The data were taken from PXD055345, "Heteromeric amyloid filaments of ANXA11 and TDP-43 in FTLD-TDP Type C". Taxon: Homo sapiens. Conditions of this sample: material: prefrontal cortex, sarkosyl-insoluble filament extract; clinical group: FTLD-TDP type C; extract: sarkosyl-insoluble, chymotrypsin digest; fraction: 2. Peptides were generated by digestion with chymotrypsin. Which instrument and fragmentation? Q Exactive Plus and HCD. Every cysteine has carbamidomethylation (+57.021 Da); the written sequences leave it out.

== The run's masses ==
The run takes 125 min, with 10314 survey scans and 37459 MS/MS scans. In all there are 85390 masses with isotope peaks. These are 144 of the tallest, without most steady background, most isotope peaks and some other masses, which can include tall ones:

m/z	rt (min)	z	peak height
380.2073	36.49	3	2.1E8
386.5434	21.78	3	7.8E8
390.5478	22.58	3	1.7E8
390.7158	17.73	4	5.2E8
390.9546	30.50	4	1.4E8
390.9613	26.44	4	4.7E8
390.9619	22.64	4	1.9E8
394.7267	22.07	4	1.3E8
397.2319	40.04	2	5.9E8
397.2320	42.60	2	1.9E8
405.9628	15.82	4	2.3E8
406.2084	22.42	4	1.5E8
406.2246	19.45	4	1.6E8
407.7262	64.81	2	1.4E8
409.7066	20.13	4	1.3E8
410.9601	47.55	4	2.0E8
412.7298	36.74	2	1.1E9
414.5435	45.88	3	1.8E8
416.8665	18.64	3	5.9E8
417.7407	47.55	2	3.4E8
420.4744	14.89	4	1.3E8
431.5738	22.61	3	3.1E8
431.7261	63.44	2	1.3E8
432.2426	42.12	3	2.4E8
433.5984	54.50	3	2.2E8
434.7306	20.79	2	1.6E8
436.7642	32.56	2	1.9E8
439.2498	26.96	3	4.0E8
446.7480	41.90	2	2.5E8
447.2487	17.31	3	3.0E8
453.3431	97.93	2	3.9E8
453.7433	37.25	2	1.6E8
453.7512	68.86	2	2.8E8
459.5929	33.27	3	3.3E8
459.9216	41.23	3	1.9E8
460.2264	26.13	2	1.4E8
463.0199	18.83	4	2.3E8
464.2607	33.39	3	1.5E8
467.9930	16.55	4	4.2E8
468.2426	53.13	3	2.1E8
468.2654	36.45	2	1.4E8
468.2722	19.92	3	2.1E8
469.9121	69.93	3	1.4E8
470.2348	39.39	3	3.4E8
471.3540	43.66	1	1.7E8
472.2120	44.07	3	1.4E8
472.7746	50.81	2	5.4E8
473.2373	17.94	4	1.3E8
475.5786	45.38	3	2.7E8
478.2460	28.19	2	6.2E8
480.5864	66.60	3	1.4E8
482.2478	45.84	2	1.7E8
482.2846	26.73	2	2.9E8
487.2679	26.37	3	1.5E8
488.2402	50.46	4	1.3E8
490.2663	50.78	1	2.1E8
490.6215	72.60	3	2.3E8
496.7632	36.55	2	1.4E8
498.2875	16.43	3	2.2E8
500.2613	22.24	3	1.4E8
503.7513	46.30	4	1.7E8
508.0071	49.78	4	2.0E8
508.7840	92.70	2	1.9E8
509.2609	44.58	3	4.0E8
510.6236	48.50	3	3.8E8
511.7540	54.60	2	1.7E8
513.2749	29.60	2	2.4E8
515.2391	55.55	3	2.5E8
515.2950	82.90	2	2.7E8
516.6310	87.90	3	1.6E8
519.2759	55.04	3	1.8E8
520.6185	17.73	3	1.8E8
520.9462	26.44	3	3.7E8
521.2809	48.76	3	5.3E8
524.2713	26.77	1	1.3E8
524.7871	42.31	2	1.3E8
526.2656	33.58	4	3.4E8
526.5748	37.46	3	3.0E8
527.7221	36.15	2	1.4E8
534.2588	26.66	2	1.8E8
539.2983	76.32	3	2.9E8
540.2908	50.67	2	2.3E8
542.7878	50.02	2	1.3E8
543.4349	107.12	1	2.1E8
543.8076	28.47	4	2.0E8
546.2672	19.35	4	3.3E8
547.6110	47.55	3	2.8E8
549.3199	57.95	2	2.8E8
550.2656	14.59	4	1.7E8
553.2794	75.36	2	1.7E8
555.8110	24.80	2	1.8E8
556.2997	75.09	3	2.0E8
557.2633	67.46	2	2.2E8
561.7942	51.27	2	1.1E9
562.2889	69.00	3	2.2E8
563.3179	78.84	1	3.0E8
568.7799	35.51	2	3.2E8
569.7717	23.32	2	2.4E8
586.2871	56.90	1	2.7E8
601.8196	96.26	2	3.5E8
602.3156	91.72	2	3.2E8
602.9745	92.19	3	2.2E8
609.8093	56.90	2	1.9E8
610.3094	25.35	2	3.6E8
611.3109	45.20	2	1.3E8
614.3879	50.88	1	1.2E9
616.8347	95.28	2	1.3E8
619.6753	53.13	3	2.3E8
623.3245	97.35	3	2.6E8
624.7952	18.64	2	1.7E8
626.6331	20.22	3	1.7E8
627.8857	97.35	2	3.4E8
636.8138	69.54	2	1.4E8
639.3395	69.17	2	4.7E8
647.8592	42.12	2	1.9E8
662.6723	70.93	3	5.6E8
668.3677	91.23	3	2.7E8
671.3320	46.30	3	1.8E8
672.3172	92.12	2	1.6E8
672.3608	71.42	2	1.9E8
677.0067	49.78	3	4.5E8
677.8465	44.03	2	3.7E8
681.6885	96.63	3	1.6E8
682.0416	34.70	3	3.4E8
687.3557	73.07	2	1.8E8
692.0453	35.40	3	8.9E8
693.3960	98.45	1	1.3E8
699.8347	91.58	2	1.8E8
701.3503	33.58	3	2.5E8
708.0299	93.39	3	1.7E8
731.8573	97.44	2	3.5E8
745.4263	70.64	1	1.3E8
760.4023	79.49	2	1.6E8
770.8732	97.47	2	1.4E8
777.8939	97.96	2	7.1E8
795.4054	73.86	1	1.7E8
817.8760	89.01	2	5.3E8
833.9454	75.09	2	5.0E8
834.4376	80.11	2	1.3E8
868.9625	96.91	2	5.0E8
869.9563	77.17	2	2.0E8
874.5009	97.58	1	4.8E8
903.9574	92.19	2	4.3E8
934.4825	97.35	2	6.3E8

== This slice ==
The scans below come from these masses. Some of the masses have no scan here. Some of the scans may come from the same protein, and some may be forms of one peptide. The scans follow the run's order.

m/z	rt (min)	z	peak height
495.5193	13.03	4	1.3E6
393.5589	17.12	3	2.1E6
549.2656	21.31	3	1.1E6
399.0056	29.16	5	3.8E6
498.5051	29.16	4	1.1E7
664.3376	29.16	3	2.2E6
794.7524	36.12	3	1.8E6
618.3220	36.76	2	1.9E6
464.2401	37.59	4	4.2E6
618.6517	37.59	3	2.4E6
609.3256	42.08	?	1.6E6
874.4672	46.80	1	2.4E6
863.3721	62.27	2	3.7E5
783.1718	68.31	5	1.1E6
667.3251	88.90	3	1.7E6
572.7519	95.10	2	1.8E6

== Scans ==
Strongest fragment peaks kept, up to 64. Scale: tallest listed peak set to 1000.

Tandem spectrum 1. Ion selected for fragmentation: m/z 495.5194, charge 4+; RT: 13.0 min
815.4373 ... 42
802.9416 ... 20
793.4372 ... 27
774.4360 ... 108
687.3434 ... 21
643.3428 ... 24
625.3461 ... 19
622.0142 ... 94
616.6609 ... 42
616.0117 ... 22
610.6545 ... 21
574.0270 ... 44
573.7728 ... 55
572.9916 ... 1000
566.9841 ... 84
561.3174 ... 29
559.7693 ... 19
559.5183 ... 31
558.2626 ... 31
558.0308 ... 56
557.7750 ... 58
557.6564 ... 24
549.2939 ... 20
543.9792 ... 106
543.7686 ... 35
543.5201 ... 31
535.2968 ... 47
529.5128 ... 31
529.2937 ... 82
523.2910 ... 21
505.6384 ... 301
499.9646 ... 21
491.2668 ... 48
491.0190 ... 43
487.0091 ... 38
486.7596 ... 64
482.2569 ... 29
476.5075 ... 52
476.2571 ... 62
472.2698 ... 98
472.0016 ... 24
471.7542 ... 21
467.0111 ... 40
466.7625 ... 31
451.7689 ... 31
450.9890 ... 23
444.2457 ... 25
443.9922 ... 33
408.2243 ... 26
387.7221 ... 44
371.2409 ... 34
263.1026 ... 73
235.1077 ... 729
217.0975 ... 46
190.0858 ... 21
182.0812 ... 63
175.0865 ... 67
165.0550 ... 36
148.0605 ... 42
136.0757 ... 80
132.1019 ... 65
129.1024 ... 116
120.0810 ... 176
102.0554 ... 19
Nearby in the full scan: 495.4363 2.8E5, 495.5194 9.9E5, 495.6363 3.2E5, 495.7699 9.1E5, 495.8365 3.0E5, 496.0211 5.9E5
Leading candidate: DFSDAREKKKPKKDSSL
Probability: 99%
Source protein: Ryanodine receptor 2 (RYR2, Q92736)
Interpreted peaks:
815.4373 ... 42 = unknown
802.9416 ... 20 = unknown
793.4372 ... 27 = unknown
774.4360 ... 108 = y7
687.3434 ... 21 = unknown
643.3428 ... 24 = internal PKKDSS
625.3461 ... 19 = unknown
622.0142 ... 94 = y16+++
616.6609 ... 42 = b16+++
616.0117 ... 22 = unknown
610.6545 ... 21 = unknown
574.0270 ... 44 = unknown
573.7728 ... 55 = unknown
572.9916 ... 1000 = y15+++
566.9841 ... 84 = unknown
561.3174 ... 29 = unknown
559.7693 ... 19 = unknown
559.5183 ... 31 = unknown
558.2626 ... 31 = unknown
558.0308 ... 56 = unknown
557.7750 ... 58 = unknown
557.6564 ... 24 = unknown
549.2939 ... 20 = unknown
543.9792 ... 106 = y14+++
543.7686 ... 35 = unknown
543.5201 ... 31 = unknown
535.2968 ... 47 = unknown
529.5128 ... 31 = unknown
529.2937 ... 82 = unknown
523.2910 ... 21 = unknown
505.6384 ... 301 = y13+++
499.9646 ... 21 = unknown
491.2668 ... 48 = parent-NH3++++
491.0190 ... 43 = parent-H2O++++
487.0091 ... 38 = unknown
486.7596 ... 64 = unknown
482.2569 ... 29 = unknown
476.5075 ... 52 = unknown
476.2571 ... 62 = unknown
472.2698 ... 98 = unknown
472.0016 ... 24 = unknown
471.7542 ... 21 = unknown
467.0111 ... 40 = y16++++ 13C
466.7625 ... 31 = y16++++
451.7689 ... 31 = y8++
450.9890 ... 23 = unknown
444.2457 ... 25 = unknown
443.9922 ... 33 = unknown
408.2243 ... 26 = unknown
387.7221 ... 44 = y7++
371.2409 ... 34 = unknown
263.1026 ... 73 = b2
235.1077 ... 729 = a2
217.0975 ... 46 = unknown
190.0858 ... 21 = unknown
182.0812 ... 63 = unknown
175.0865 ... 67 = unknown
165.0550 ... 36 = unknown
148.0605 ... 42 = unknown
136.0757 ... 80 = unknown
132.1019 ... 65 = y1
129.1024 ... 116 = unknown
120.0810 ... 176 = imm F
102.0554 ... 19 = imm E

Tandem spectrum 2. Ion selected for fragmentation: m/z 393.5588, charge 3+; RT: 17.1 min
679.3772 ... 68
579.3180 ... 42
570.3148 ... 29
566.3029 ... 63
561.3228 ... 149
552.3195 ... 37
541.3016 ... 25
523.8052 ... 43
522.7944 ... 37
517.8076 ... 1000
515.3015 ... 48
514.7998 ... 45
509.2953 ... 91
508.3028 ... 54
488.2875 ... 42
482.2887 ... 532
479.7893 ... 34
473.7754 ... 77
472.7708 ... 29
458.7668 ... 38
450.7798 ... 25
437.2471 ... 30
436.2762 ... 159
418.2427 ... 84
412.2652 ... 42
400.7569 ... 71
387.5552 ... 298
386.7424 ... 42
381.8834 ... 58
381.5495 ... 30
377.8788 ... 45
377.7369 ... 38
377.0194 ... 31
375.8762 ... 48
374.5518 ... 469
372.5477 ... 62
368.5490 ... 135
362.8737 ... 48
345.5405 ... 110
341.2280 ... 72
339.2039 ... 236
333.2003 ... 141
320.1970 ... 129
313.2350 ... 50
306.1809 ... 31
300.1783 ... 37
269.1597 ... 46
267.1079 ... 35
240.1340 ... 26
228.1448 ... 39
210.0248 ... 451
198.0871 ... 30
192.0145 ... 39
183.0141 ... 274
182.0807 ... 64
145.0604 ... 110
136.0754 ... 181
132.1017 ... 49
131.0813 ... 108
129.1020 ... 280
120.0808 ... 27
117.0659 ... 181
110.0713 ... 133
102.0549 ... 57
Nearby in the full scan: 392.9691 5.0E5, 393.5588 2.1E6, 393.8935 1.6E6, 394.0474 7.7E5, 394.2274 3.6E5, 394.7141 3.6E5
Leading candidate: GSAKRIERVY
Probability: 99%
Source protein: Ryanodine receptor 2 (RYR2, Q92736)
Interpreted peaks:
679.3772 ... 68 = y5
579.3180 ... 42 = unknown
570.3148 ... 29 = unknown
566.3029 ... 63 = unknown
561.3228 ... 149 = y9++
552.3195 ... 37 = y9-H2O++
541.3016 ... 25 = unknown
523.8052 ... 43 = unknown
522.7944 ... 37 = unknown
517.8076 ... 1000 = y8++
515.3015 ... 48 = unknown
514.7998 ... 45 = unknown
509.2953 ... 91 = y8-NH3++
508.3028 ... 54 = unknown
488.2875 ... 42 = unknown
482.2887 ... 532 = y7++
479.7893 ... 34 = unknown
473.7754 ... 77 = y7-NH3++
472.7708 ... 29 = unknown
458.7668 ... 38 = unknown
450.7798 ... 25 = unknown
437.2471 ... 30 = y3
436.2762 ... 159 = unknown
418.2427 ... 84 = y6++
412.2652 ... 42 = unknown
400.7569 ... 71 = unknown
387.5552 ... 298 = parent-H2O+++
386.7424 ... 42 = unknown
381.8834 ... 58 = unknown
381.5495 ... 30 = unknown
377.8788 ... 45 = unknown
377.7369 ... 38 = unknown
377.0194 ... 31 = unknown
375.8762 ... 48 = unknown
374.5518 ... 469 = y9+++
372.5477 ... 62 = unknown
368.5490 ... 135 = unknown
362.8737 ... 48 = unknown
345.5405 ... 110 = y8+++
341.2280 ... 72 = unknown
339.2039 ... 236 = unknown
333.2003 ... 141 = unknown
320.1970 ... 129 = unknown
313.2350 ... 50 = unknown
306.1809 ... 31 = unknown
300.1783 ... 37 = unknown
269.1597 ... 46 = unknown
267.1079 ... 35 = unknown
240.1340 ... 26 = unknown
228.1448 ... 39 = unknown
210.0248 ... 451 = unknown
198.0871 ... 30 = b3-H2O
192.0145 ... 39 = unknown
183.0141 ... 274 = unknown
182.0807 ... 64 = y1
145.0604 ... 110 = b2
136.0754 ... 181 = imm Y
132.1017 ... 49 = unknown
131.0813 ... 108 = unknown
129.1020 ... 280 = unknown
120.0808 ... 27 = unknown
117.0659 ... 181 = a2
110.0713 ... 133 = unknown
102.0549 ... 57 = imm E

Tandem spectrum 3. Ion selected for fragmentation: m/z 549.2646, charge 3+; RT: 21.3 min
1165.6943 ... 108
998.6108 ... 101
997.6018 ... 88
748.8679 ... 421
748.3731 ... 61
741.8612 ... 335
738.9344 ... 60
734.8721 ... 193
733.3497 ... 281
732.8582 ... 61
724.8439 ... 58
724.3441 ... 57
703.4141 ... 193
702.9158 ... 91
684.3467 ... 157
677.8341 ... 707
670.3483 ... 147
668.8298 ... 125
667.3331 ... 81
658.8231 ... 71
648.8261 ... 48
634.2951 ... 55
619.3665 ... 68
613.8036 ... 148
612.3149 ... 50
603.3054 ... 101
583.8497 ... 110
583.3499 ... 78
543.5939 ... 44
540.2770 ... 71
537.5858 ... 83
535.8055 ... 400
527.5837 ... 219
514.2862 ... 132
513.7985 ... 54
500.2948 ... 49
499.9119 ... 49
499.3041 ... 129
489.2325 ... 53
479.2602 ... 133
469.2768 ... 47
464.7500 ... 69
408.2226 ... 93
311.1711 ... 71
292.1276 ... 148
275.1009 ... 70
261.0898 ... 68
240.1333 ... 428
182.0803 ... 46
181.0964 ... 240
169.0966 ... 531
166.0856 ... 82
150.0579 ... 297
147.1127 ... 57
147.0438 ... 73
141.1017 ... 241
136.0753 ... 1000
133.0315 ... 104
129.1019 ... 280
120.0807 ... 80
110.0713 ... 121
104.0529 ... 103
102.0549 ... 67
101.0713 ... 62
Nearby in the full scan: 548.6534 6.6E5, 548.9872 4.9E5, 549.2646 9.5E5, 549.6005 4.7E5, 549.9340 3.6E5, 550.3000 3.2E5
Leading candidate: YQQARLHDRGAAEM
Probability: 99%
Source protein: Ryanodine receptor 2 (RYR2, Q92736)
Interpreted peaks:
1165.6943 ... 108 = unknown
998.6108 ... 101 = unknown
997.6018 ... 88 = unknown
748.8679 ... 421 = b13++
748.3731 ... 61 = unknown
741.8612 ... 335 = y13++
738.9344 ... 60 = unknown
734.8721 ... 193 = unknown
733.3497 ... 281 = y13-NH3++
732.8582 ... 61 = y13-H2O++
724.8439 ... 58 = unknown
724.3441 ... 57 = unknown
703.4141 ... 193 = unknown
702.9158 ... 91 = unknown
684.3467 ... 157 = b12++
677.8341 ... 707 = y12++
670.3483 ... 147 = unknown
668.8298 ... 125 = y12-H2O++
667.3331 ... 81 = unknown
658.8231 ... 71 = unknown
648.8261 ... 48 = b11++
634.2951 ... 55 = y6
619.3665 ... 68 = unknown
613.8036 ... 148 = y11++
612.3149 ... 50 = unknown
603.3054 ... 101 = unknown
583.8497 ... 110 = unknown
583.3499 ... 78 = unknown
543.5939 ... 44 = parent-NH3+++
540.2770 ... 71 = unknown
537.5858 ... 83 = unknown
535.8055 ... 400 = unknown
527.5837 ... 219 = unknown
514.2862 ... 132 = unknown
513.7985 ... 54 = unknown
500.2948 ... 49 = unknown
499.9119 ... 49 = unknown
499.3041 ... 129 = unknown
489.2325 ... 53 = unknown
479.2602 ... 133 = unknown
469.2768 ... 47 = unknown
464.7500 ... 69 = unknown
408.2226 ... 93 = unknown
311.1711 ... 71 = unknown
292.1276 ... 148 = b2
275.1009 ... 70 = b2-NH3
261.0898 ... 68 = y2-H2O
240.1333 ... 428 = unknown
182.0803 ... 46 = unknown
181.0964 ... 240 = unknown
169.0966 ... 531 = unknown
166.0856 ... 82 = unknown
150.0579 ... 297 = y1
147.1127 ... 57 = unknown
147.0438 ... 73 = unknown
141.1017 ... 241 = unknown
136.0753 ... 1000 = imm Y
133.0315 ... 104 = unknown
129.1019 ... 280 = unknown
120.0807 ... 80 = unknown
110.0713 ... 121 = imm H
104.0529 ... 103 = imm M
102.0549 ... 67 = imm E
101.0713 ... 62 = imm Q

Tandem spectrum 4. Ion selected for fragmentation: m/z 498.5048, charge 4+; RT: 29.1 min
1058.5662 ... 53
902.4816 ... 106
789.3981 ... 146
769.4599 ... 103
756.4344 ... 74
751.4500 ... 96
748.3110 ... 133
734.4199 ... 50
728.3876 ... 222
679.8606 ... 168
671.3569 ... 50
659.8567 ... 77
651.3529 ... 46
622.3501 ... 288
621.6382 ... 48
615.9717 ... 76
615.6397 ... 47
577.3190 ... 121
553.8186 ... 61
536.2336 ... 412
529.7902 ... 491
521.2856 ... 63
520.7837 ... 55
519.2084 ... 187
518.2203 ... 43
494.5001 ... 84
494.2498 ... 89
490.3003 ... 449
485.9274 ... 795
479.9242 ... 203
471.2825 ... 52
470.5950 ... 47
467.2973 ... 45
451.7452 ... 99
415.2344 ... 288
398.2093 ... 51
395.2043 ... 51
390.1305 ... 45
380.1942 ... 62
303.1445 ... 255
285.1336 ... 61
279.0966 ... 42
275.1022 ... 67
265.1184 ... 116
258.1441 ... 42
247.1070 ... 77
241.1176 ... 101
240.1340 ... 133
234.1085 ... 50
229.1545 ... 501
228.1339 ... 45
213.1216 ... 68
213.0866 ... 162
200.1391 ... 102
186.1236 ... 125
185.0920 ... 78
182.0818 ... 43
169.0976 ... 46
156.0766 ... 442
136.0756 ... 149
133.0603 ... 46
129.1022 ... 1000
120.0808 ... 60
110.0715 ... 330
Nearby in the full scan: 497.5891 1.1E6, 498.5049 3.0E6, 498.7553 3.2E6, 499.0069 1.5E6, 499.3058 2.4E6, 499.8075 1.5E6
Leading candidate: KEYDPDGKGVISKRDFH
Probability: 99%
Source protein: Ryanodine receptor 2 (RYR2, Q92736)
Interpreted peaks:
1058.5662 ... 53 = y9
902.4816 ... 106 = y7
789.3981 ... 146 = y6
769.4599 ... 103 = unknown
756.4344 ... 74 = unknown
751.4500 ... 96 = unknown
748.3110 ... 133 = b6
734.4199 ... 50 = unknown
728.3876 ... 222 = y13++
679.8606 ... 168 = y12++
671.3569 ... 50 = unknown
659.8567 ... 77 = unknown
651.3529 ... 46 = unknown
622.3501 ... 288 = y11++
621.6382 ... 48 = y16+++
615.9717 ... 76 = unknown
615.6397 ... 47 = unknown
577.3190 ... 121 = unknown
553.8186 ... 61 = unknown
536.2336 ... 412 = b4
529.7902 ... 491 = y9++
521.2856 ... 63 = y9-H2O++ 13C
520.7837 ... 55 = y9-H2O++
519.2084 ... 187 = b4-NH3
518.2203 ... 43 = b4-H2O
494.5001 ... 84 = parent-NH3++++ 13C
494.2498 ... 89 = parent-NH3++++
490.3003 ... 449 = unknown
485.9274 ... 795 = y13+++
479.9242 ... 203 = unknown
471.2825 ... 52 = unknown
470.5950 ... 47 = unknown
467.2973 ... 45 = unknown
451.7452 ... 99 = y7++
415.2344 ... 288 = y11+++
398.2093 ... 51 = unknown
395.2043 ... 51 = y6++
390.1305 ... 45 = unknown
380.1942 ... 62 = unknown
303.1445 ... 255 = y2
285.1336 ... 61 = y2-H2O
279.0966 ... 42 = internal YD
275.1022 ... 67 = unknown
265.1184 ... 116 = unknown
258.1441 ... 42 = b2
247.1070 ... 77 = unknown
241.1176 ... 101 = b2-NH3
240.1340 ... 133 = b2-H2O
234.1085 ... 50 = unknown
229.1545 ... 501 = unknown
228.1339 ... 45 = unknown
213.1216 ... 68 = unknown
213.0866 ... 162 = internal DP
200.1391 ... 102 = unknown
186.1236 ... 125 = internal GK
185.0920 ... 78 = internal DP-CO
182.0818 ... 43 = unknown
169.0976 ... 46 = unknown
156.0766 ... 442 = y1
136.0756 ... 149 = imm Y
133.0603 ... 46 = unknown
129.1022 ... 1000 = unknown
120.0808 ... 60 = imm F
110.0715 ... 330 = imm H

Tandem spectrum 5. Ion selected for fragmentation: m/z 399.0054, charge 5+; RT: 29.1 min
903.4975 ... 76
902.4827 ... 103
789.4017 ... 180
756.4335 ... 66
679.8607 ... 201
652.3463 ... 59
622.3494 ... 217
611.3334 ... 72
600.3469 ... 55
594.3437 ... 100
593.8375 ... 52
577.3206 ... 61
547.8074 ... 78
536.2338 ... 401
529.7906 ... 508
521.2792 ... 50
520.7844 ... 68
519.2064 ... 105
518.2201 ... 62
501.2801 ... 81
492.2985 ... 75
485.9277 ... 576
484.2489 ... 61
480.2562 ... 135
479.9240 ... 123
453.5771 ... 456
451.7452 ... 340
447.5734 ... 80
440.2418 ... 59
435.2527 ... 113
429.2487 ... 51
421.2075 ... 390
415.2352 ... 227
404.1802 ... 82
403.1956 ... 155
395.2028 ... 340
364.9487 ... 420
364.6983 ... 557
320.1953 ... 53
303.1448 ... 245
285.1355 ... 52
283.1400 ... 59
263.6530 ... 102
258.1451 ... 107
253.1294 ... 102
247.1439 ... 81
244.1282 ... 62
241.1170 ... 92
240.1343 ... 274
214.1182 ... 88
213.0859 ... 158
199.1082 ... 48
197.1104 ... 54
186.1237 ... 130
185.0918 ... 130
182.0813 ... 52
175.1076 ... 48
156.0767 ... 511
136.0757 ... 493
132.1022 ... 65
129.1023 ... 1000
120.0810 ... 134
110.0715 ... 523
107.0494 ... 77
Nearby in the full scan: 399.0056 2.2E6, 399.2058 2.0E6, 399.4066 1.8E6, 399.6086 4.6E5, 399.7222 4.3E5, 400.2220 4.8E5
The same neutral mass as scan 4, at another charge and at about the same time. The peaks in common include that scan's y6++, y7, y7++, y9++, y11++, y11+++, y12++ and y13+++.
Leading candidate: KEYDPDGKGVISKRDFH
Probability: 99%
Source protein: Ryanodine receptor 2 (RYR2, Q92736)
Interpreted peaks:
903.4975 ... 76 = unknown
902.4827 ... 103 = y7
789.4017 ... 180 = y6
756.4335 ... 66 = unknown
679.8607 ... 201 = y12++
652.3463 ... 59 = unknown
622.3494 ... 217 = y11++
611.3334 ... 72 = unknown
600.3469 ... 55 = unknown
594.3437 ... 100 = unknown
593.8375 ... 52 = y10++
577.3206 ... 61 = unknown
547.8074 ... 78 = unknown
536.2338 ... 401 = b4
529.7906 ... 508 = y9++
521.2792 ... 50 = y9-NH3++
520.7844 ... 68 = y9-H2O++
519.2064 ... 105 = b4-NH3
518.2201 ... 62 = b4-H2O
501.2801 ... 81 = y8++
492.2985 ... 75 = unknown
485.9277 ... 576 = y13+++
484.2489 ... 61 = unknown
480.2562 ... 135 = unknown
479.9240 ... 123 = unknown
453.5771 ... 456 = y12+++
451.7452 ... 340 = y7++
447.5734 ... 80 = unknown
440.2418 ... 59 = unknown
435.2527 ... 113 = unknown
429.2487 ... 51 = unknown
421.2075 ... 390 = b3
415.2352 ... 227 = y11+++
404.1802 ... 82 = b3-NH3
403.1956 ... 155 = b3-H2O
395.2028 ... 340 = y6++
364.9487 ... 420 = unknown
364.6983 ... 557 = unknown
320.1953 ... 53 = unknown
303.1448 ... 245 = y2
285.1355 ... 52 = y2-H2O
283.1400 ... 59 = unknown
263.6530 ... 102 = unknown
258.1451 ... 107 = b2
253.1294 ... 102 = unknown
247.1439 ... 81 = unknown
244.1282 ... 62 = unknown
241.1170 ... 92 = b2-NH3
240.1343 ... 274 = b2-H2O
214.1182 ... 88 = unknown
213.0859 ... 158 = internal DP
199.1082 ... 48 = unknown
197.1104 ... 54 = unknown
186.1237 ... 130 = internal GK
185.0918 ... 130 = internal DP-CO
182.0813 ... 52 = unknown
175.1076 ... 48 = unknown
156.0767 ... 511 = y1
136.0757 ... 493 = imm Y
132.1022 ... 65 = unknown
129.1023 ... 1000 = unknown
120.0810 ... 134 = imm F
110.0715 ... 523 = imm H
107.0494 ... 77 = unknown

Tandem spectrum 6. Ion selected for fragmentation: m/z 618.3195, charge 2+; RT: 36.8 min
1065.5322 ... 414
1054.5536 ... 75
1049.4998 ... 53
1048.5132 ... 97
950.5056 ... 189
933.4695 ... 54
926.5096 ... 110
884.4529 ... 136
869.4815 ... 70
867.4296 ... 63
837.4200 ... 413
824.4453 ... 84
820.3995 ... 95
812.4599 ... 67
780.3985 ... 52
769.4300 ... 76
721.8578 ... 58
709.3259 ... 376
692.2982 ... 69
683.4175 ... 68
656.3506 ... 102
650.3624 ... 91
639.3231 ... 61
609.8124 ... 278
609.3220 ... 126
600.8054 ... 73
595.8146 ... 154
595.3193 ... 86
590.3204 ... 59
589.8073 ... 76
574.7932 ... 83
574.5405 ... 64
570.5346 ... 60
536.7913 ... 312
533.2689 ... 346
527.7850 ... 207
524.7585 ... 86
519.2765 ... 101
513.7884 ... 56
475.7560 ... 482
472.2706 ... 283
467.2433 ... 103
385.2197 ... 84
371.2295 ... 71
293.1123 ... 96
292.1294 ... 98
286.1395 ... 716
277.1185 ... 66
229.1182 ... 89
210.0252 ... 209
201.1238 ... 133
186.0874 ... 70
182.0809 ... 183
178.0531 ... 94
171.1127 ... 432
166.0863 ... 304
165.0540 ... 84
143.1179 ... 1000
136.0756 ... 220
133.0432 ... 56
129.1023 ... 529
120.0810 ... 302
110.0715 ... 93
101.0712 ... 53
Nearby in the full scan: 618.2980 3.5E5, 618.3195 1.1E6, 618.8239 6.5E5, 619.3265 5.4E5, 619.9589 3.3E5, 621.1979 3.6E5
Leading candidate: GLDLKREGGQY
Probability: 99%
Source protein: Ryanodine receptor 2 (RYR2, Q92736)
Interpreted peaks:
1065.5322 ... 414 = y9
1054.5536 ... 75 = b10
1049.4998 ... 53 = unknown
1048.5132 ... 97 = y9-NH3
950.5056 ... 189 = y8
933.4695 ... 54 = y8-NH3
926.5096 ... 110 = b9
884.4529 ... 136 = unknown
869.4815 ... 70 = b8
867.4296 ... 63 = unknown
837.4200 ... 413 = y7
824.4453 ... 84 = unknown
820.3995 ... 95 = y7-NH3
812.4599 ... 67 = b7
780.3985 ... 52 = unknown
769.4300 ... 76 = unknown
721.8578 ... 58 = unknown
709.3259 ... 376 = y6
692.2982 ... 69 = y6-NH3
683.4175 ... 68 = b6
656.3506 ... 102 = unknown
650.3624 ... 91 = unknown
639.3231 ... 61 = unknown
609.8124 ... 278 = parent-NH3++
609.3220 ... 126 = parent-H2O++
600.8054 ... 73 = unknown
595.8146 ... 154 = unknown
595.3193 ... 86 = unknown
590.3204 ... 59 = unknown
589.8073 ... 76 = y10++
574.7932 ... 83 = unknown
574.5405 ... 64 = unknown
570.5346 ... 60 = unknown
536.7913 ... 312 = unknown
533.2689 ... 346 = y9++
527.7850 ... 207 = b10++
524.7585 ... 86 = y9-NH3++
519.2765 ... 101 = b10-NH3++
513.7884 ... 56 = unknown
475.7560 ... 482 = y8++
472.2706 ... 283 = unknown
467.2433 ... 103 = y8-NH3++
385.2197 ... 84 = unknown
371.2295 ... 71 = unknown
293.1123 ... 96 = y2-NH3
292.1294 ... 98 = y2-H2O
286.1395 ... 716 = b3
277.1185 ... 66 = unknown
229.1182 ... 89 = internal LD
210.0252 ... 209 = unknown
201.1238 ... 133 = internal LD-CO
186.0874 ... 70 = internal GQ
182.0809 ... 183 = y1
178.0531 ... 94 = unknown
171.1127 ... 432 = b2
166.0863 ... 304 = unknown
165.0540 ... 84 = unknown
143.1179 ... 1000 = a2
136.0756 ... 220 = imm Y
133.0432 ... 56 = unknown
129.1023 ... 529 = unknown
120.0810 ... 302 = unknown
110.0715 ... 93 = unknown
101.0712 ... 53 = imm Q

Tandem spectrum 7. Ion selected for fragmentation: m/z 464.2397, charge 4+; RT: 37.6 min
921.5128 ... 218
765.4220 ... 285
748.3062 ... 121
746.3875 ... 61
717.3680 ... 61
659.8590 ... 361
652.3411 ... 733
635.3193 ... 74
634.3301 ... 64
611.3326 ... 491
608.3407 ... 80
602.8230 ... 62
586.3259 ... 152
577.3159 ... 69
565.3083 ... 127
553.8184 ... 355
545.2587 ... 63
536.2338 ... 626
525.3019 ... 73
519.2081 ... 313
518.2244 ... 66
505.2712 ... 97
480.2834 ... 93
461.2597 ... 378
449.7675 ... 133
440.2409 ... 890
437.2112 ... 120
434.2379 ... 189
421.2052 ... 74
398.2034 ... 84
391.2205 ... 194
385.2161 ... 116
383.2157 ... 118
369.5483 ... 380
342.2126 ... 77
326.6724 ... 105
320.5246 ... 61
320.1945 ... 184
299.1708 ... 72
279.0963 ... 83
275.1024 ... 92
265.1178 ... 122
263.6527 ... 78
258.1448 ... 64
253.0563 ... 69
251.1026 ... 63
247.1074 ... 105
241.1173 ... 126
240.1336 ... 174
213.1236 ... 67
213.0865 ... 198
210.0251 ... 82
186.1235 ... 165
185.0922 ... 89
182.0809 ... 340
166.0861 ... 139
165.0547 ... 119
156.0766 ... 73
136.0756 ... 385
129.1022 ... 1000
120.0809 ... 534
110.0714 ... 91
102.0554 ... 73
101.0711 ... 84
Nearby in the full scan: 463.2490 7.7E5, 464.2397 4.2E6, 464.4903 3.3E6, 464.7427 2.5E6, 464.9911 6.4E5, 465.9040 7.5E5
Compared with scan 4, the neutral mass is about 137.06 Da lighter. Recurring here: scan 4's b2, b4 and b6. Shifted by that mass, divided by the ion's charge: that scan's y2 to 166.09 (y1 here), y6 to 652.34 (y5 here), y6++ to 326.67 (y5++ here), y7 to 765.42 (y6 here), y7++ to 383.22 (y6++ here).
Leading candidate: KEYDPDGKGVISKRDF
Probability: 99%
Source protein: Ryanodine receptor 2 (RYR2, Q92736)
Interpreted peaks:
921.5128 ... 218 = y8
765.4220 ... 285 = y6
748.3062 ... 121 = b6
746.3875 ... 61 = unknown
717.3680 ... 61 = y13++
659.8590 ... 361 = y12++
652.3411 ... 733 = y5
635.3193 ... 74 = y5-NH3
634.3301 ... 64 = y5-H2O
611.3326 ... 491 = y11++
608.3407 ... 80 = unknown
602.8230 ... 62 = y11-NH3++
586.3259 ... 152 = unknown
577.3159 ... 69 = unknown
565.3083 ... 127 = y4
553.8184 ... 355 = y10++
545.2587 ... 63 = b10++
536.2338 ... 626 = b4
525.3019 ... 73 = y9++
519.2081 ... 313 = b4-NH3
518.2244 ... 66 = b4-H2O
505.2712 ... 97 = unknown
480.2834 ... 93 = unknown
461.2597 ... 378 = y8++
449.7675 ... 133 = unknown
440.2409 ... 890 = y12+++
437.2112 ... 120 = y3
434.2379 ... 189 = unknown
421.2052 ... 74 = b3
398.2034 ... 84 = internal PDGK
391.2205 ... 194 = unknown
385.2161 ... 116 = unknown
383.2157 ... 118 = y6++
369.5483 ... 380 = y10+++
342.2126 ... 77 = internal GKGV
326.6724 ... 105 = y5++
320.5246 ... 61 = unknown
320.1945 ... 184 = unknown
299.1708 ... 72 = unknown
279.0963 ... 83 = internal YD
275.1024 ... 92 = unknown
265.1178 ... 122 = unknown
263.6527 ... 78 = unknown
258.1448 ... 64 = b2
253.0563 ... 69 = unknown
251.1026 ... 63 = internal YD-CO
247.1074 ... 105 = unknown
241.1173 ... 126 = b2-NH3
240.1336 ... 174 = b2-H2O
213.1236 ... 67 = unknown
213.0865 ... 198 = internal DP
210.0251 ... 82 = unknown
186.1235 ... 165 = internal GK
185.0922 ... 89 = internal DP-CO
182.0809 ... 340 = unknown
166.0861 ... 139 = y1
165.0547 ... 119 = unknown
156.0766 ... 73 = unknown
136.0756 ... 385 = imm Y
129.1022 ... 1000 = unknown
120.0809 ... 534 = imm F
110.0714 ... 91 = unknown
102.0554 ... 73 = imm E
101.0711 ... 84 = unknown

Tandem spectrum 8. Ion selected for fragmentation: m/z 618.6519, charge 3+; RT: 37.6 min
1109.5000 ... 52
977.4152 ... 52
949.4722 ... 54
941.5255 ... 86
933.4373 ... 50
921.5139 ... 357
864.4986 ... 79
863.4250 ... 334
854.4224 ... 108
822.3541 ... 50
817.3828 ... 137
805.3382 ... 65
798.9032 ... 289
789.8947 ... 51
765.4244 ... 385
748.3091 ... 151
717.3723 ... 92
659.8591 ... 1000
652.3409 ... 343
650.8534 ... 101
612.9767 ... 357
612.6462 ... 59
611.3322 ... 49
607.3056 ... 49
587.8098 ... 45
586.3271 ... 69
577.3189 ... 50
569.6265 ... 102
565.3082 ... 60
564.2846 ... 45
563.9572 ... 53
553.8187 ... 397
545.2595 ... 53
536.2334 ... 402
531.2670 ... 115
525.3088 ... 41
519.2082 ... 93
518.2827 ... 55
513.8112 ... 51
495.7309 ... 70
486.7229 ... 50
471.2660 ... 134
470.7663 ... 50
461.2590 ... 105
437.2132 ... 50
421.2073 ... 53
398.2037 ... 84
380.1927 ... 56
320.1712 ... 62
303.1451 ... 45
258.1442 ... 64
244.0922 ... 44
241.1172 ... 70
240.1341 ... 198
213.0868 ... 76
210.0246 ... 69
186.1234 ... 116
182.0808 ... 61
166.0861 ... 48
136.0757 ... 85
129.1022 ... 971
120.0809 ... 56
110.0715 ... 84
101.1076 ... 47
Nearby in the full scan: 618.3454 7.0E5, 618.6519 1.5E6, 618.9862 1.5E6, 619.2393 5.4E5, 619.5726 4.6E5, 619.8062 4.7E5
The same neutral mass as scan 7, at another charge and at about the same time. Recurring here: scan 7's y6, y8, y8++, y9++, y10++, y11++, y12++ and y13++.
Leading candidate: KEYDPDGKGVISKRDF
Probability: 99%
Source protein: Ryanodine receptor 2 (RYR2, Q92736)
Interpreted peaks:
1109.5000 ... 52 = unknown
977.4152 ... 52 = unknown
949.4722 ... 54 = unknown
941.5255 ... 86 = unknown
933.4373 ... 50 = b8
921.5139 ... 357 = y8
864.4986 ... 79 = y7
863.4250 ... 334 = y15++
854.4224 ... 108 = y15-H2O++
822.3541 ... 50 = unknown
817.3828 ... 137 = unknown
805.3382 ... 65 = b7
798.9032 ... 289 = y14++
789.8947 ... 51 = y14-H2O++
765.4244 ... 385 = y6
748.3091 ... 151 = b6
717.3723 ... 92 = y13++
659.8591 ... 1000 = y12++
652.3409 ... 343 = y5
650.8534 ... 101 = y12-H2O++
612.9767 ... 357 = parent-NH3+++
612.6462 ... 59 = parent-H2O+++
611.3322 ... 49 = y11++
607.3056 ... 49 = unknown
587.8098 ... 45 = unknown
586.3271 ... 69 = unknown
577.3189 ... 50 = unknown
569.6265 ... 102 = unknown
565.3082 ... 60 = y4
564.2846 ... 45 = unknown
563.9572 ... 53 = unknown
553.8187 ... 397 = y10++
545.2595 ... 53 = b10++
536.2334 ... 402 = b4
531.2670 ... 115 = unknown
525.3088 ... 41 = y9++
519.2082 ... 93 = b4-NH3
518.2827 ... 55 = unknown
513.8112 ... 51 = unknown
495.7309 ... 70 = b9++
486.7229 ... 50 = b9-H2O++
471.2660 ... 134 = unknown
470.7663 ... 50 = unknown
461.2590 ... 105 = y8++
437.2132 ... 50 = y3
421.2073 ... 53 = b3
398.2037 ... 84 = internal PDGK
380.1927 ... 56 = unknown
320.1712 ... 62 = unknown
303.1451 ... 45 = unknown
258.1442 ... 64 = b2
244.0922 ... 44 = unknown
241.1172 ... 70 = b2-NH3
240.1341 ... 198 = b2-H2O
213.0868 ... 76 = internal DP
210.0246 ... 69 = unknown
186.1234 ... 116 = internal GK
182.0808 ... 61 = unknown
166.0861 ... 48 = y1
136.0757 ... 85 = imm Y
129.1022 ... 971 = unknown
120.0809 ... 56 = imm F
110.0715 ... 84 = unknown
101.1076 ... 47 = a1

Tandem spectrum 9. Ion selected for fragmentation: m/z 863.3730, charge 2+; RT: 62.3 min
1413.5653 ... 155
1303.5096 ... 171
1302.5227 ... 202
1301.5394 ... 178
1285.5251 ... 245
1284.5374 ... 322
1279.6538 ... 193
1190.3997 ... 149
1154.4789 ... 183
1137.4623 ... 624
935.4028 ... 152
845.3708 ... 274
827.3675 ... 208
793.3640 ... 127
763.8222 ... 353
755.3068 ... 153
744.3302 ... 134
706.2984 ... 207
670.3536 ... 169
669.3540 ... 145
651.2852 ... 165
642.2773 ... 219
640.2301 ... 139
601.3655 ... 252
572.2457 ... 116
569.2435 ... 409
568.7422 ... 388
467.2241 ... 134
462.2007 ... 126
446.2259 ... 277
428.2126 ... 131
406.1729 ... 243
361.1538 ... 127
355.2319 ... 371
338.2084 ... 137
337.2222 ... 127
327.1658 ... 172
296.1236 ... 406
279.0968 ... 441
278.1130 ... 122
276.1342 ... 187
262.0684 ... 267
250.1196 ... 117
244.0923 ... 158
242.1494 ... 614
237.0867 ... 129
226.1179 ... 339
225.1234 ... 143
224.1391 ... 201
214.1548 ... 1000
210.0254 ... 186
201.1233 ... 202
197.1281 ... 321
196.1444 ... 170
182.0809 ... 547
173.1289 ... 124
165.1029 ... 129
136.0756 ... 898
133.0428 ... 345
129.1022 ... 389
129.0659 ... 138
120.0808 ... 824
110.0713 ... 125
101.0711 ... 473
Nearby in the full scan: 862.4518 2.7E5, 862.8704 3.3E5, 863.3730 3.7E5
Leading candidate: QLLCEGHNSDFQNY as its M+1 isotope
Probability: 90%
Source protein: Ryanodine receptor 2 (RYR2, Q92736)
Interpreted peaks:
1413.5653 ... 155 = unknown
1303.5096 ... 171 = unknown
1302.5227 ... 202 = unknown
1301.5394 ... 178 = b11
1285.5251 ... 245 = unknown
1284.5374 ... 322 = b11-NH3
1279.6538 ... 193 = unknown
1190.3997 ... 149 = unknown
1154.4789 ... 183 = b10
1137.4623 ... 624 = b10-NH3
935.4028 ... 152 = b8-NH3
845.3708 ... 274 = unknown
827.3675 ... 208 = unknown
793.3640 ... 127 = unknown
763.8222 ... 353 = b13-NH3++
755.3068 ... 153 = y6-H2O
744.3302 ... 134 = unknown
706.2984 ... 207 = b12-H2O++
670.3536 ... 169 = unknown
669.3540 ... 145 = unknown
651.2852 ... 165 = b11++
642.2773 ... 219 = b11-H2O++
640.2301 ... 139 = unknown
601.3655 ... 252 = unknown
572.2457 ... 116 = unknown
569.2435 ... 409 = b10-NH3++
568.7422 ... 388 = b10-H2O++
467.2241 ... 134 = unknown
462.2007 ... 126 = unknown
446.2259 ... 277 = unknown
428.2126 ... 131 = unknown
406.1729 ... 243 = y3-H2O
361.1538 ... 127 = unknown
355.2319 ... 371 = b3
338.2084 ... 137 = b3-NH3
337.2222 ... 127 = b3-H2O
327.1658 ... 172 = unknown
296.1236 ... 406 = y2
279.0968 ... 441 = y2-NH3
278.1130 ... 122 = y2-H2O
276.1342 ... 187 = internal FQ
262.0684 ... 267 = unknown
250.1196 ... 117 = unknown
244.0923 ... 158 = unknown
242.1494 ... 614 = b2
237.0867 ... 129 = unknown
226.1179 ... 339 = unknown
225.1234 ... 143 = b2-NH3
224.1391 ... 201 = b2-H2O
214.1548 ... 1000 = a2
210.0254 ... 186 = unknown
201.1233 ... 202 = unknown
197.1281 ... 321 = unknown
196.1444 ... 170 = unknown
182.0809 ... 547 = y1
173.1289 ... 124 = unknown
165.1029 ... 129 = unknown
136.0756 ... 898 = imm Y
133.0428 ... 345 = imm C(cam)
129.1022 ... 389 = unknown
129.0659 ... 138 = unknown
120.0808 ... 824 = imm F
110.0713 ... 125 = imm H
101.0711 ... 473 = a1

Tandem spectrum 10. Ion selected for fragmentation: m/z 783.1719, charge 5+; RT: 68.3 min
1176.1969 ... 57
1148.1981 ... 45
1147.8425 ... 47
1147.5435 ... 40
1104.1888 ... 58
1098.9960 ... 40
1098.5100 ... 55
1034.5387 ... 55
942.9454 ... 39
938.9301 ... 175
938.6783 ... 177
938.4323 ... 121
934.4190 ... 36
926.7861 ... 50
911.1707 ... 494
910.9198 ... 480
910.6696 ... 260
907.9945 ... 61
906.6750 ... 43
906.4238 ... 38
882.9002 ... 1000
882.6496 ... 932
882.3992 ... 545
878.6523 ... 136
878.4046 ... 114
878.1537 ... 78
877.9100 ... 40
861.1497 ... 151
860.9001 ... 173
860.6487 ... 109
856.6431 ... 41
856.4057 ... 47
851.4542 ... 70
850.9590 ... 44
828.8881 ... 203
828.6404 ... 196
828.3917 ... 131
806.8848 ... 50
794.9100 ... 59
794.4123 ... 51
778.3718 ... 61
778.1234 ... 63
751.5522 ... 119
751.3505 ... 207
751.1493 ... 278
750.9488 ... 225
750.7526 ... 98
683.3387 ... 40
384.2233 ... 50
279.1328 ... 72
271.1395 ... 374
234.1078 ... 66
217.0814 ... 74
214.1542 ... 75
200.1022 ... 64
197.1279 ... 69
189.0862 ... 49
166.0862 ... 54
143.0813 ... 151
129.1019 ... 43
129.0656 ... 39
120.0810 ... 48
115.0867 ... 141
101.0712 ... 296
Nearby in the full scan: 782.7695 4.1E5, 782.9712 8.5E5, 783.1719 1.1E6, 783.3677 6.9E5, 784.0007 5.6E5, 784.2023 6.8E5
Leading candidate: AAQISESDLNERSANKEESEKERPEEQGPRMAFF as its M+2 isotope
Probability: 50%
Source protein: Ryanodine receptor 2 (RYR2, Q92736), if the peptide is right
Interpreted peaks:
1176.1969 ... 57 = unknown
1148.1981 ... 45 = unknown
1147.8425 ... 47 = unknown
1147.5435 ... 40 = unknown
1104.1888 ... 58 = y28+++
1098.9960 ... 40 = unknown
1098.5100 ... 55 = y18++
1034.5387 ... 55 = unknown
942.9454 ... 39 = unknown
938.9301 ... 175 = unknown
938.6783 ... 177 = unknown
938.4323 ... 121 = unknown
934.4190 ... 36 = unknown
926.7861 ... 50 = unknown
911.1707 ... 494 = unknown
910.9198 ... 480 = unknown
910.6696 ... 260 = unknown
907.9945 ... 61 = unknown
906.6750 ... 43 = unknown
906.4238 ... 38 = unknown
882.9002 ... 1000 = unknown
882.6496 ... 932 = unknown
882.3992 ... 545 = unknown
878.6523 ... 136 = unknown
878.4046 ... 114 = unknown
878.1537 ... 78 = unknown
877.9100 ... 40 = unknown
861.1497 ... 151 = unknown
860.9001 ... 173 = unknown
860.6487 ... 109 = unknown
856.6431 ... 41 = unknown
856.4057 ... 47 = unknown
851.4542 ... 70 = unknown
850.9590 ... 44 = unknown
828.8881 ... 203 = unknown
828.6404 ... 196 = unknown
828.3917 ... 131 = unknown
806.8848 ... 50 = unknown
794.9100 ... 59 = unknown
794.4123 ... 51 = unknown
778.3718 ... 61 = unknown
778.1234 ... 63 = unknown
751.5522 ... 119 = unknown
751.3505 ... 207 = unknown
751.1493 ... 278 = unknown
750.9488 ... 225 = unknown
750.7526 ... 98 = unknown
683.3387 ... 40 = unknown
384.2233 ... 50 = b4
279.1328 ... 72 = unknown
271.1395 ... 374 = b3
234.1078 ... 66 = unknown
217.0814 ... 74 = unknown
214.1542 ... 75 = unknown
200.1022 ... 64 = unknown
197.1279 ... 69 = unknown
189.0862 ... 49 = unknown
166.0862 ... 54 = y1
143.0813 ... 151 = b2
129.1019 ... 43 = unknown
129.0656 ... 39 = unknown
120.0810 ... 48 = imm F
115.0867 ... 141 = a2
101.0712 ... 296 = imm Q

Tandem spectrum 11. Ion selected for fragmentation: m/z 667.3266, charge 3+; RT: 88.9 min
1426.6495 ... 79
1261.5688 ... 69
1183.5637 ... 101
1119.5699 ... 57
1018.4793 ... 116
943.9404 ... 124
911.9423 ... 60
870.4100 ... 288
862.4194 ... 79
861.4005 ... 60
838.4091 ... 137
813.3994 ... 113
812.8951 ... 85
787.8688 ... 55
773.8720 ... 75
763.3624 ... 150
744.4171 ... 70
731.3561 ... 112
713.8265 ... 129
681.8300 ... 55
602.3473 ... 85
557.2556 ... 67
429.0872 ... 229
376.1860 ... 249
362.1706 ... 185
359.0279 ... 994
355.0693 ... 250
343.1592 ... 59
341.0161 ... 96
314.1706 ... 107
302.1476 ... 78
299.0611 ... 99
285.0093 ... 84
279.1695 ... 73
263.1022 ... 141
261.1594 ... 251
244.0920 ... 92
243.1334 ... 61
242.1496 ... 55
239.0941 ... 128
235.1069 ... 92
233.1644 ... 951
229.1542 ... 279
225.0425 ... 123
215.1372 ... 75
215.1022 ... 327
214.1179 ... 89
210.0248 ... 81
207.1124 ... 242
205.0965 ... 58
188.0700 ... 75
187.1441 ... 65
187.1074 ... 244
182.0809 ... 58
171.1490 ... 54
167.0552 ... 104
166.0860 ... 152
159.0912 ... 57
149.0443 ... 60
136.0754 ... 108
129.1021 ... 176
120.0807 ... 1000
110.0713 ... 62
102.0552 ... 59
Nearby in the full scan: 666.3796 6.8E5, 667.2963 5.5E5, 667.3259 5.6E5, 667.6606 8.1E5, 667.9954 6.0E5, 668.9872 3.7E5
Leading candidate: IFDVVNEGGEKEKM[Oxidation]ELF
Probability: 99%
Source protein: Ryanodine receptor 2 (RYR2, Q92736)
Interpreted peaks:
1426.6495 ... 79 = y12
1261.5688 ... 69 = unknown
1183.5637 ... 101 = y10
1119.5699 ... 57 = y10-CH4SO
1018.4793 ... 116 = unknown
943.9404 ... 124 = y16++
911.9423 ... 60 = y16-CH4SO++
870.4100 ... 288 = y15++
862.4194 ... 79 = unknown
861.4005 ... 60 = b15++
838.4091 ... 137 = y15-CH4SO++
813.3994 ... 113 = y14++ 13C
812.8951 ... 85 = y14++
787.8688 ... 55 = unknown
773.8720 ... 75 = unknown
763.3624 ... 150 = y13++
744.4171 ... 70 = unknown
731.3561 ... 112 = unknown
713.8265 ... 129 = y12++
681.8300 ... 55 = y12-CH4SO++
602.3473 ... 85 = unknown
557.2556 ... 67 = unknown
429.0872 ... 229 = unknown
376.1860 ... 249 = b3
362.1706 ... 185 = internal FDV
359.0279 ... 994 = unknown
355.0693 ... 250 = unknown
343.1592 ... 59 = internal VNE
341.0161 ... 96 = unknown
314.1706 ... 107 = internal DVV
302.1476 ... 78 = unknown
299.0611 ... 99 = unknown
285.0093 ... 84 = unknown
279.1695 ... 73 = y2
263.1022 ... 141 = unknown
261.1594 ... 251 = b2
244.0920 ... 92 = internal EGG
243.1334 ... 61 = unknown
242.1496 ... 55 = unknown
239.0941 ... 128 = unknown
235.1069 ... 92 = unknown
233.1644 ... 951 = a2
229.1542 ... 279 = unknown
225.0425 ... 123 = unknown
215.1372 ... 75 = unknown
215.1022 ... 327 = unknown
214.1179 ... 89 = unknown
210.0248 ... 81 = unknown
207.1124 ... 242 = unknown
205.0965 ... 58 = unknown
188.0700 ... 75 = unknown
187.1441 ... 65 = unknown
187.1074 ... 244 = unknown
182.0809 ... 58 = unknown
171.1490 ... 54 = unknown
167.0552 ... 104 = unknown
166.0860 ... 152 = y1
159.0912 ... 57 = unknown
149.0443 ... 60 = unknown
136.0754 ... 108 = unknown
129.1021 ... 176 = unknown
120.0807 ... 1000 = imm F
110.0713 ... 62 = unknown
102.0552 ... 59 = imm E

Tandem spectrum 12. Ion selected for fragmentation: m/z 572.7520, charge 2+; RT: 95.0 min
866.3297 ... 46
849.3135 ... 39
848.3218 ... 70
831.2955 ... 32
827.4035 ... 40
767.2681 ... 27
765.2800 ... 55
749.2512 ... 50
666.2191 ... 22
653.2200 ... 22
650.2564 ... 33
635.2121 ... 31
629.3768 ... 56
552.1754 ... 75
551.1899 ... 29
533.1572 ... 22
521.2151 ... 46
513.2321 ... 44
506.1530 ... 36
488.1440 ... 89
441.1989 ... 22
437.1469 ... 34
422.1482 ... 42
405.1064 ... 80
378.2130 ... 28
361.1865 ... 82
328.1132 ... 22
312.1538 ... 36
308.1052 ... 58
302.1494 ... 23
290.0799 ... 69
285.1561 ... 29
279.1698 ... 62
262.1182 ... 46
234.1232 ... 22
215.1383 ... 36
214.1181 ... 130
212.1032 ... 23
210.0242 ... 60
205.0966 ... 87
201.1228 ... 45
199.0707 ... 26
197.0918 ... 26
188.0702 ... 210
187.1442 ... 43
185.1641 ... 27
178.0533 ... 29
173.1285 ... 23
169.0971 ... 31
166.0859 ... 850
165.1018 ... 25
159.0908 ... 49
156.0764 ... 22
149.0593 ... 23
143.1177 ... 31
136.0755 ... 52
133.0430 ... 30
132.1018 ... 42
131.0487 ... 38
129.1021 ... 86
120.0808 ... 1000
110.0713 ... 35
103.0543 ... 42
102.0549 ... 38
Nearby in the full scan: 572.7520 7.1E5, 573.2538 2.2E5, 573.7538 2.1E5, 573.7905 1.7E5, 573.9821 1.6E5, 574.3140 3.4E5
Leading candidate: VNFCEDTIF
Probability: 99%
Source protein: Ryanodine receptor 2 (RYR2, Q92736) (or a close relative)
Interpreted peaks:
866.3297 ... 46 = b7
849.3135 ... 39 = b7-NH3
848.3218 ... 70 = b7-H2O
831.2955 ... 32 = unknown
827.4035 ... 40 = unknown
767.2681 ... 27 = unknown
765.2800 ... 55 = b6
749.2512 ... 50 = unknown
666.2191 ... 22 = unknown
653.2200 ... 22 = unknown
650.2564 ... 33 = b5
635.2121 ... 31 = unknown
629.3768 ... 56 = unknown
552.1754 ... 75 = internal FCED
551.1899 ... 29 = internal NFCE
533.1572 ... 22 = unknown
521.2151 ... 46 = b4
513.2321 ... 44 = unknown
506.1530 ... 36 = internal CEDT
488.1440 ... 89 = unknown
441.1989 ... 22 = unknown
437.1469 ... 34 = internal FCE
422.1482 ... 42 = internal NFC
405.1064 ... 80 = internal CED
378.2130 ... 28 = unknown
361.1865 ... 82 = b3
328.1132 ... 22 = unknown
312.1538 ... 36 = unknown
308.1052 ... 58 = internal FC
302.1494 ... 23 = unknown
290.0799 ... 69 = internal CE
285.1561 ... 29 = unknown
279.1698 ... 62 = y2
262.1182 ... 46 = internal NF
234.1232 ... 22 = internal NF-CO
215.1383 ... 36 = internal TI
214.1181 ... 130 = b2
212.1032 ... 23 = unknown
210.0242 ... 60 = unknown
205.0966 ... 87 = unknown
201.1228 ... 45 = unknown
199.0707 ... 26 = unknown
197.0918 ... 26 = b2-NH3
188.0702 ... 210 = unknown
187.1442 ... 43 = internal TI-CO
185.1641 ... 27 = unknown
178.0533 ... 29 = unknown
173.1285 ... 23 = unknown
169.0971 ... 31 = unknown
166.0859 ... 850 = y1
165.1018 ... 25 = unknown
159.0908 ... 49 = unknown
156.0764 ... 22 = unknown
149.0593 ... 23 = unknown
143.1177 ... 31 = unknown
136.0755 ... 52 = unknown
133.0430 ... 30 = imm C(cam)
132.1018 ... 42 = unknown
131.0487 ... 38 = unknown
129.1021 ... 86 = unknown
120.0808 ... 1000 = imm F
110.0713 ... 35 = unknown
103.0543 ... 42 = unknown
102.0549 ... 38 = imm E

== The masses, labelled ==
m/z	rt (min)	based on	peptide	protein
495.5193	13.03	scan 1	DFSDAREKKKPKKDSSL	RYR2
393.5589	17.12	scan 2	GSAKRIERVY	RYR2
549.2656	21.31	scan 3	YQQARLHDRGAAEM	RYR2
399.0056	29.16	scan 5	KEYDPDGKGVISKRDFH	RYR2
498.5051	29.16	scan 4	KEYDPDGKGVISKRDFH	RYR2
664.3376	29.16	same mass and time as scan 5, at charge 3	KEYDPDGKGVISKRDFH	RYR2
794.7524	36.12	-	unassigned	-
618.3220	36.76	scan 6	GLDLKREGGQY	RYR2
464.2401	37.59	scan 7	KEYDPDGKGVISKRDF	RYR2
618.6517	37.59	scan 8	KEYDPDGKGVISKRDF	RYR2
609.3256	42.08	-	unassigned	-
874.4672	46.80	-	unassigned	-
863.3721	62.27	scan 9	QLLCEGHNSDFQNY as its M+1 isotope	RYR2
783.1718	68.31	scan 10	AAQISESDLNERSANKEESEKERPEEQGPRMAFF as its M+2 isotope (uncertain)	RYR2, if the peptide is right
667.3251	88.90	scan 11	IFDVVNEGGEKEKM[Oxidation]ELF	RYR2
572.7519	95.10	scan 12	VNFCEDTIF	RYR2 (or a close relative)

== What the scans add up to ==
- Scans 1, 2, 3, 4, 5, 6, 7, 8, 9, 11 and 12: 9 peptides of Ryanodine receptor 2 (RYR2, Q92736). These scans cover residues 3726-3739, 3844-3857, 4033-4049, 4140-4149, 4173-4198, 4381-4391 and 4678-4694 of its 4967 residues. 1 of the peptides could also come from a close relative. Scan 10 may belong here too.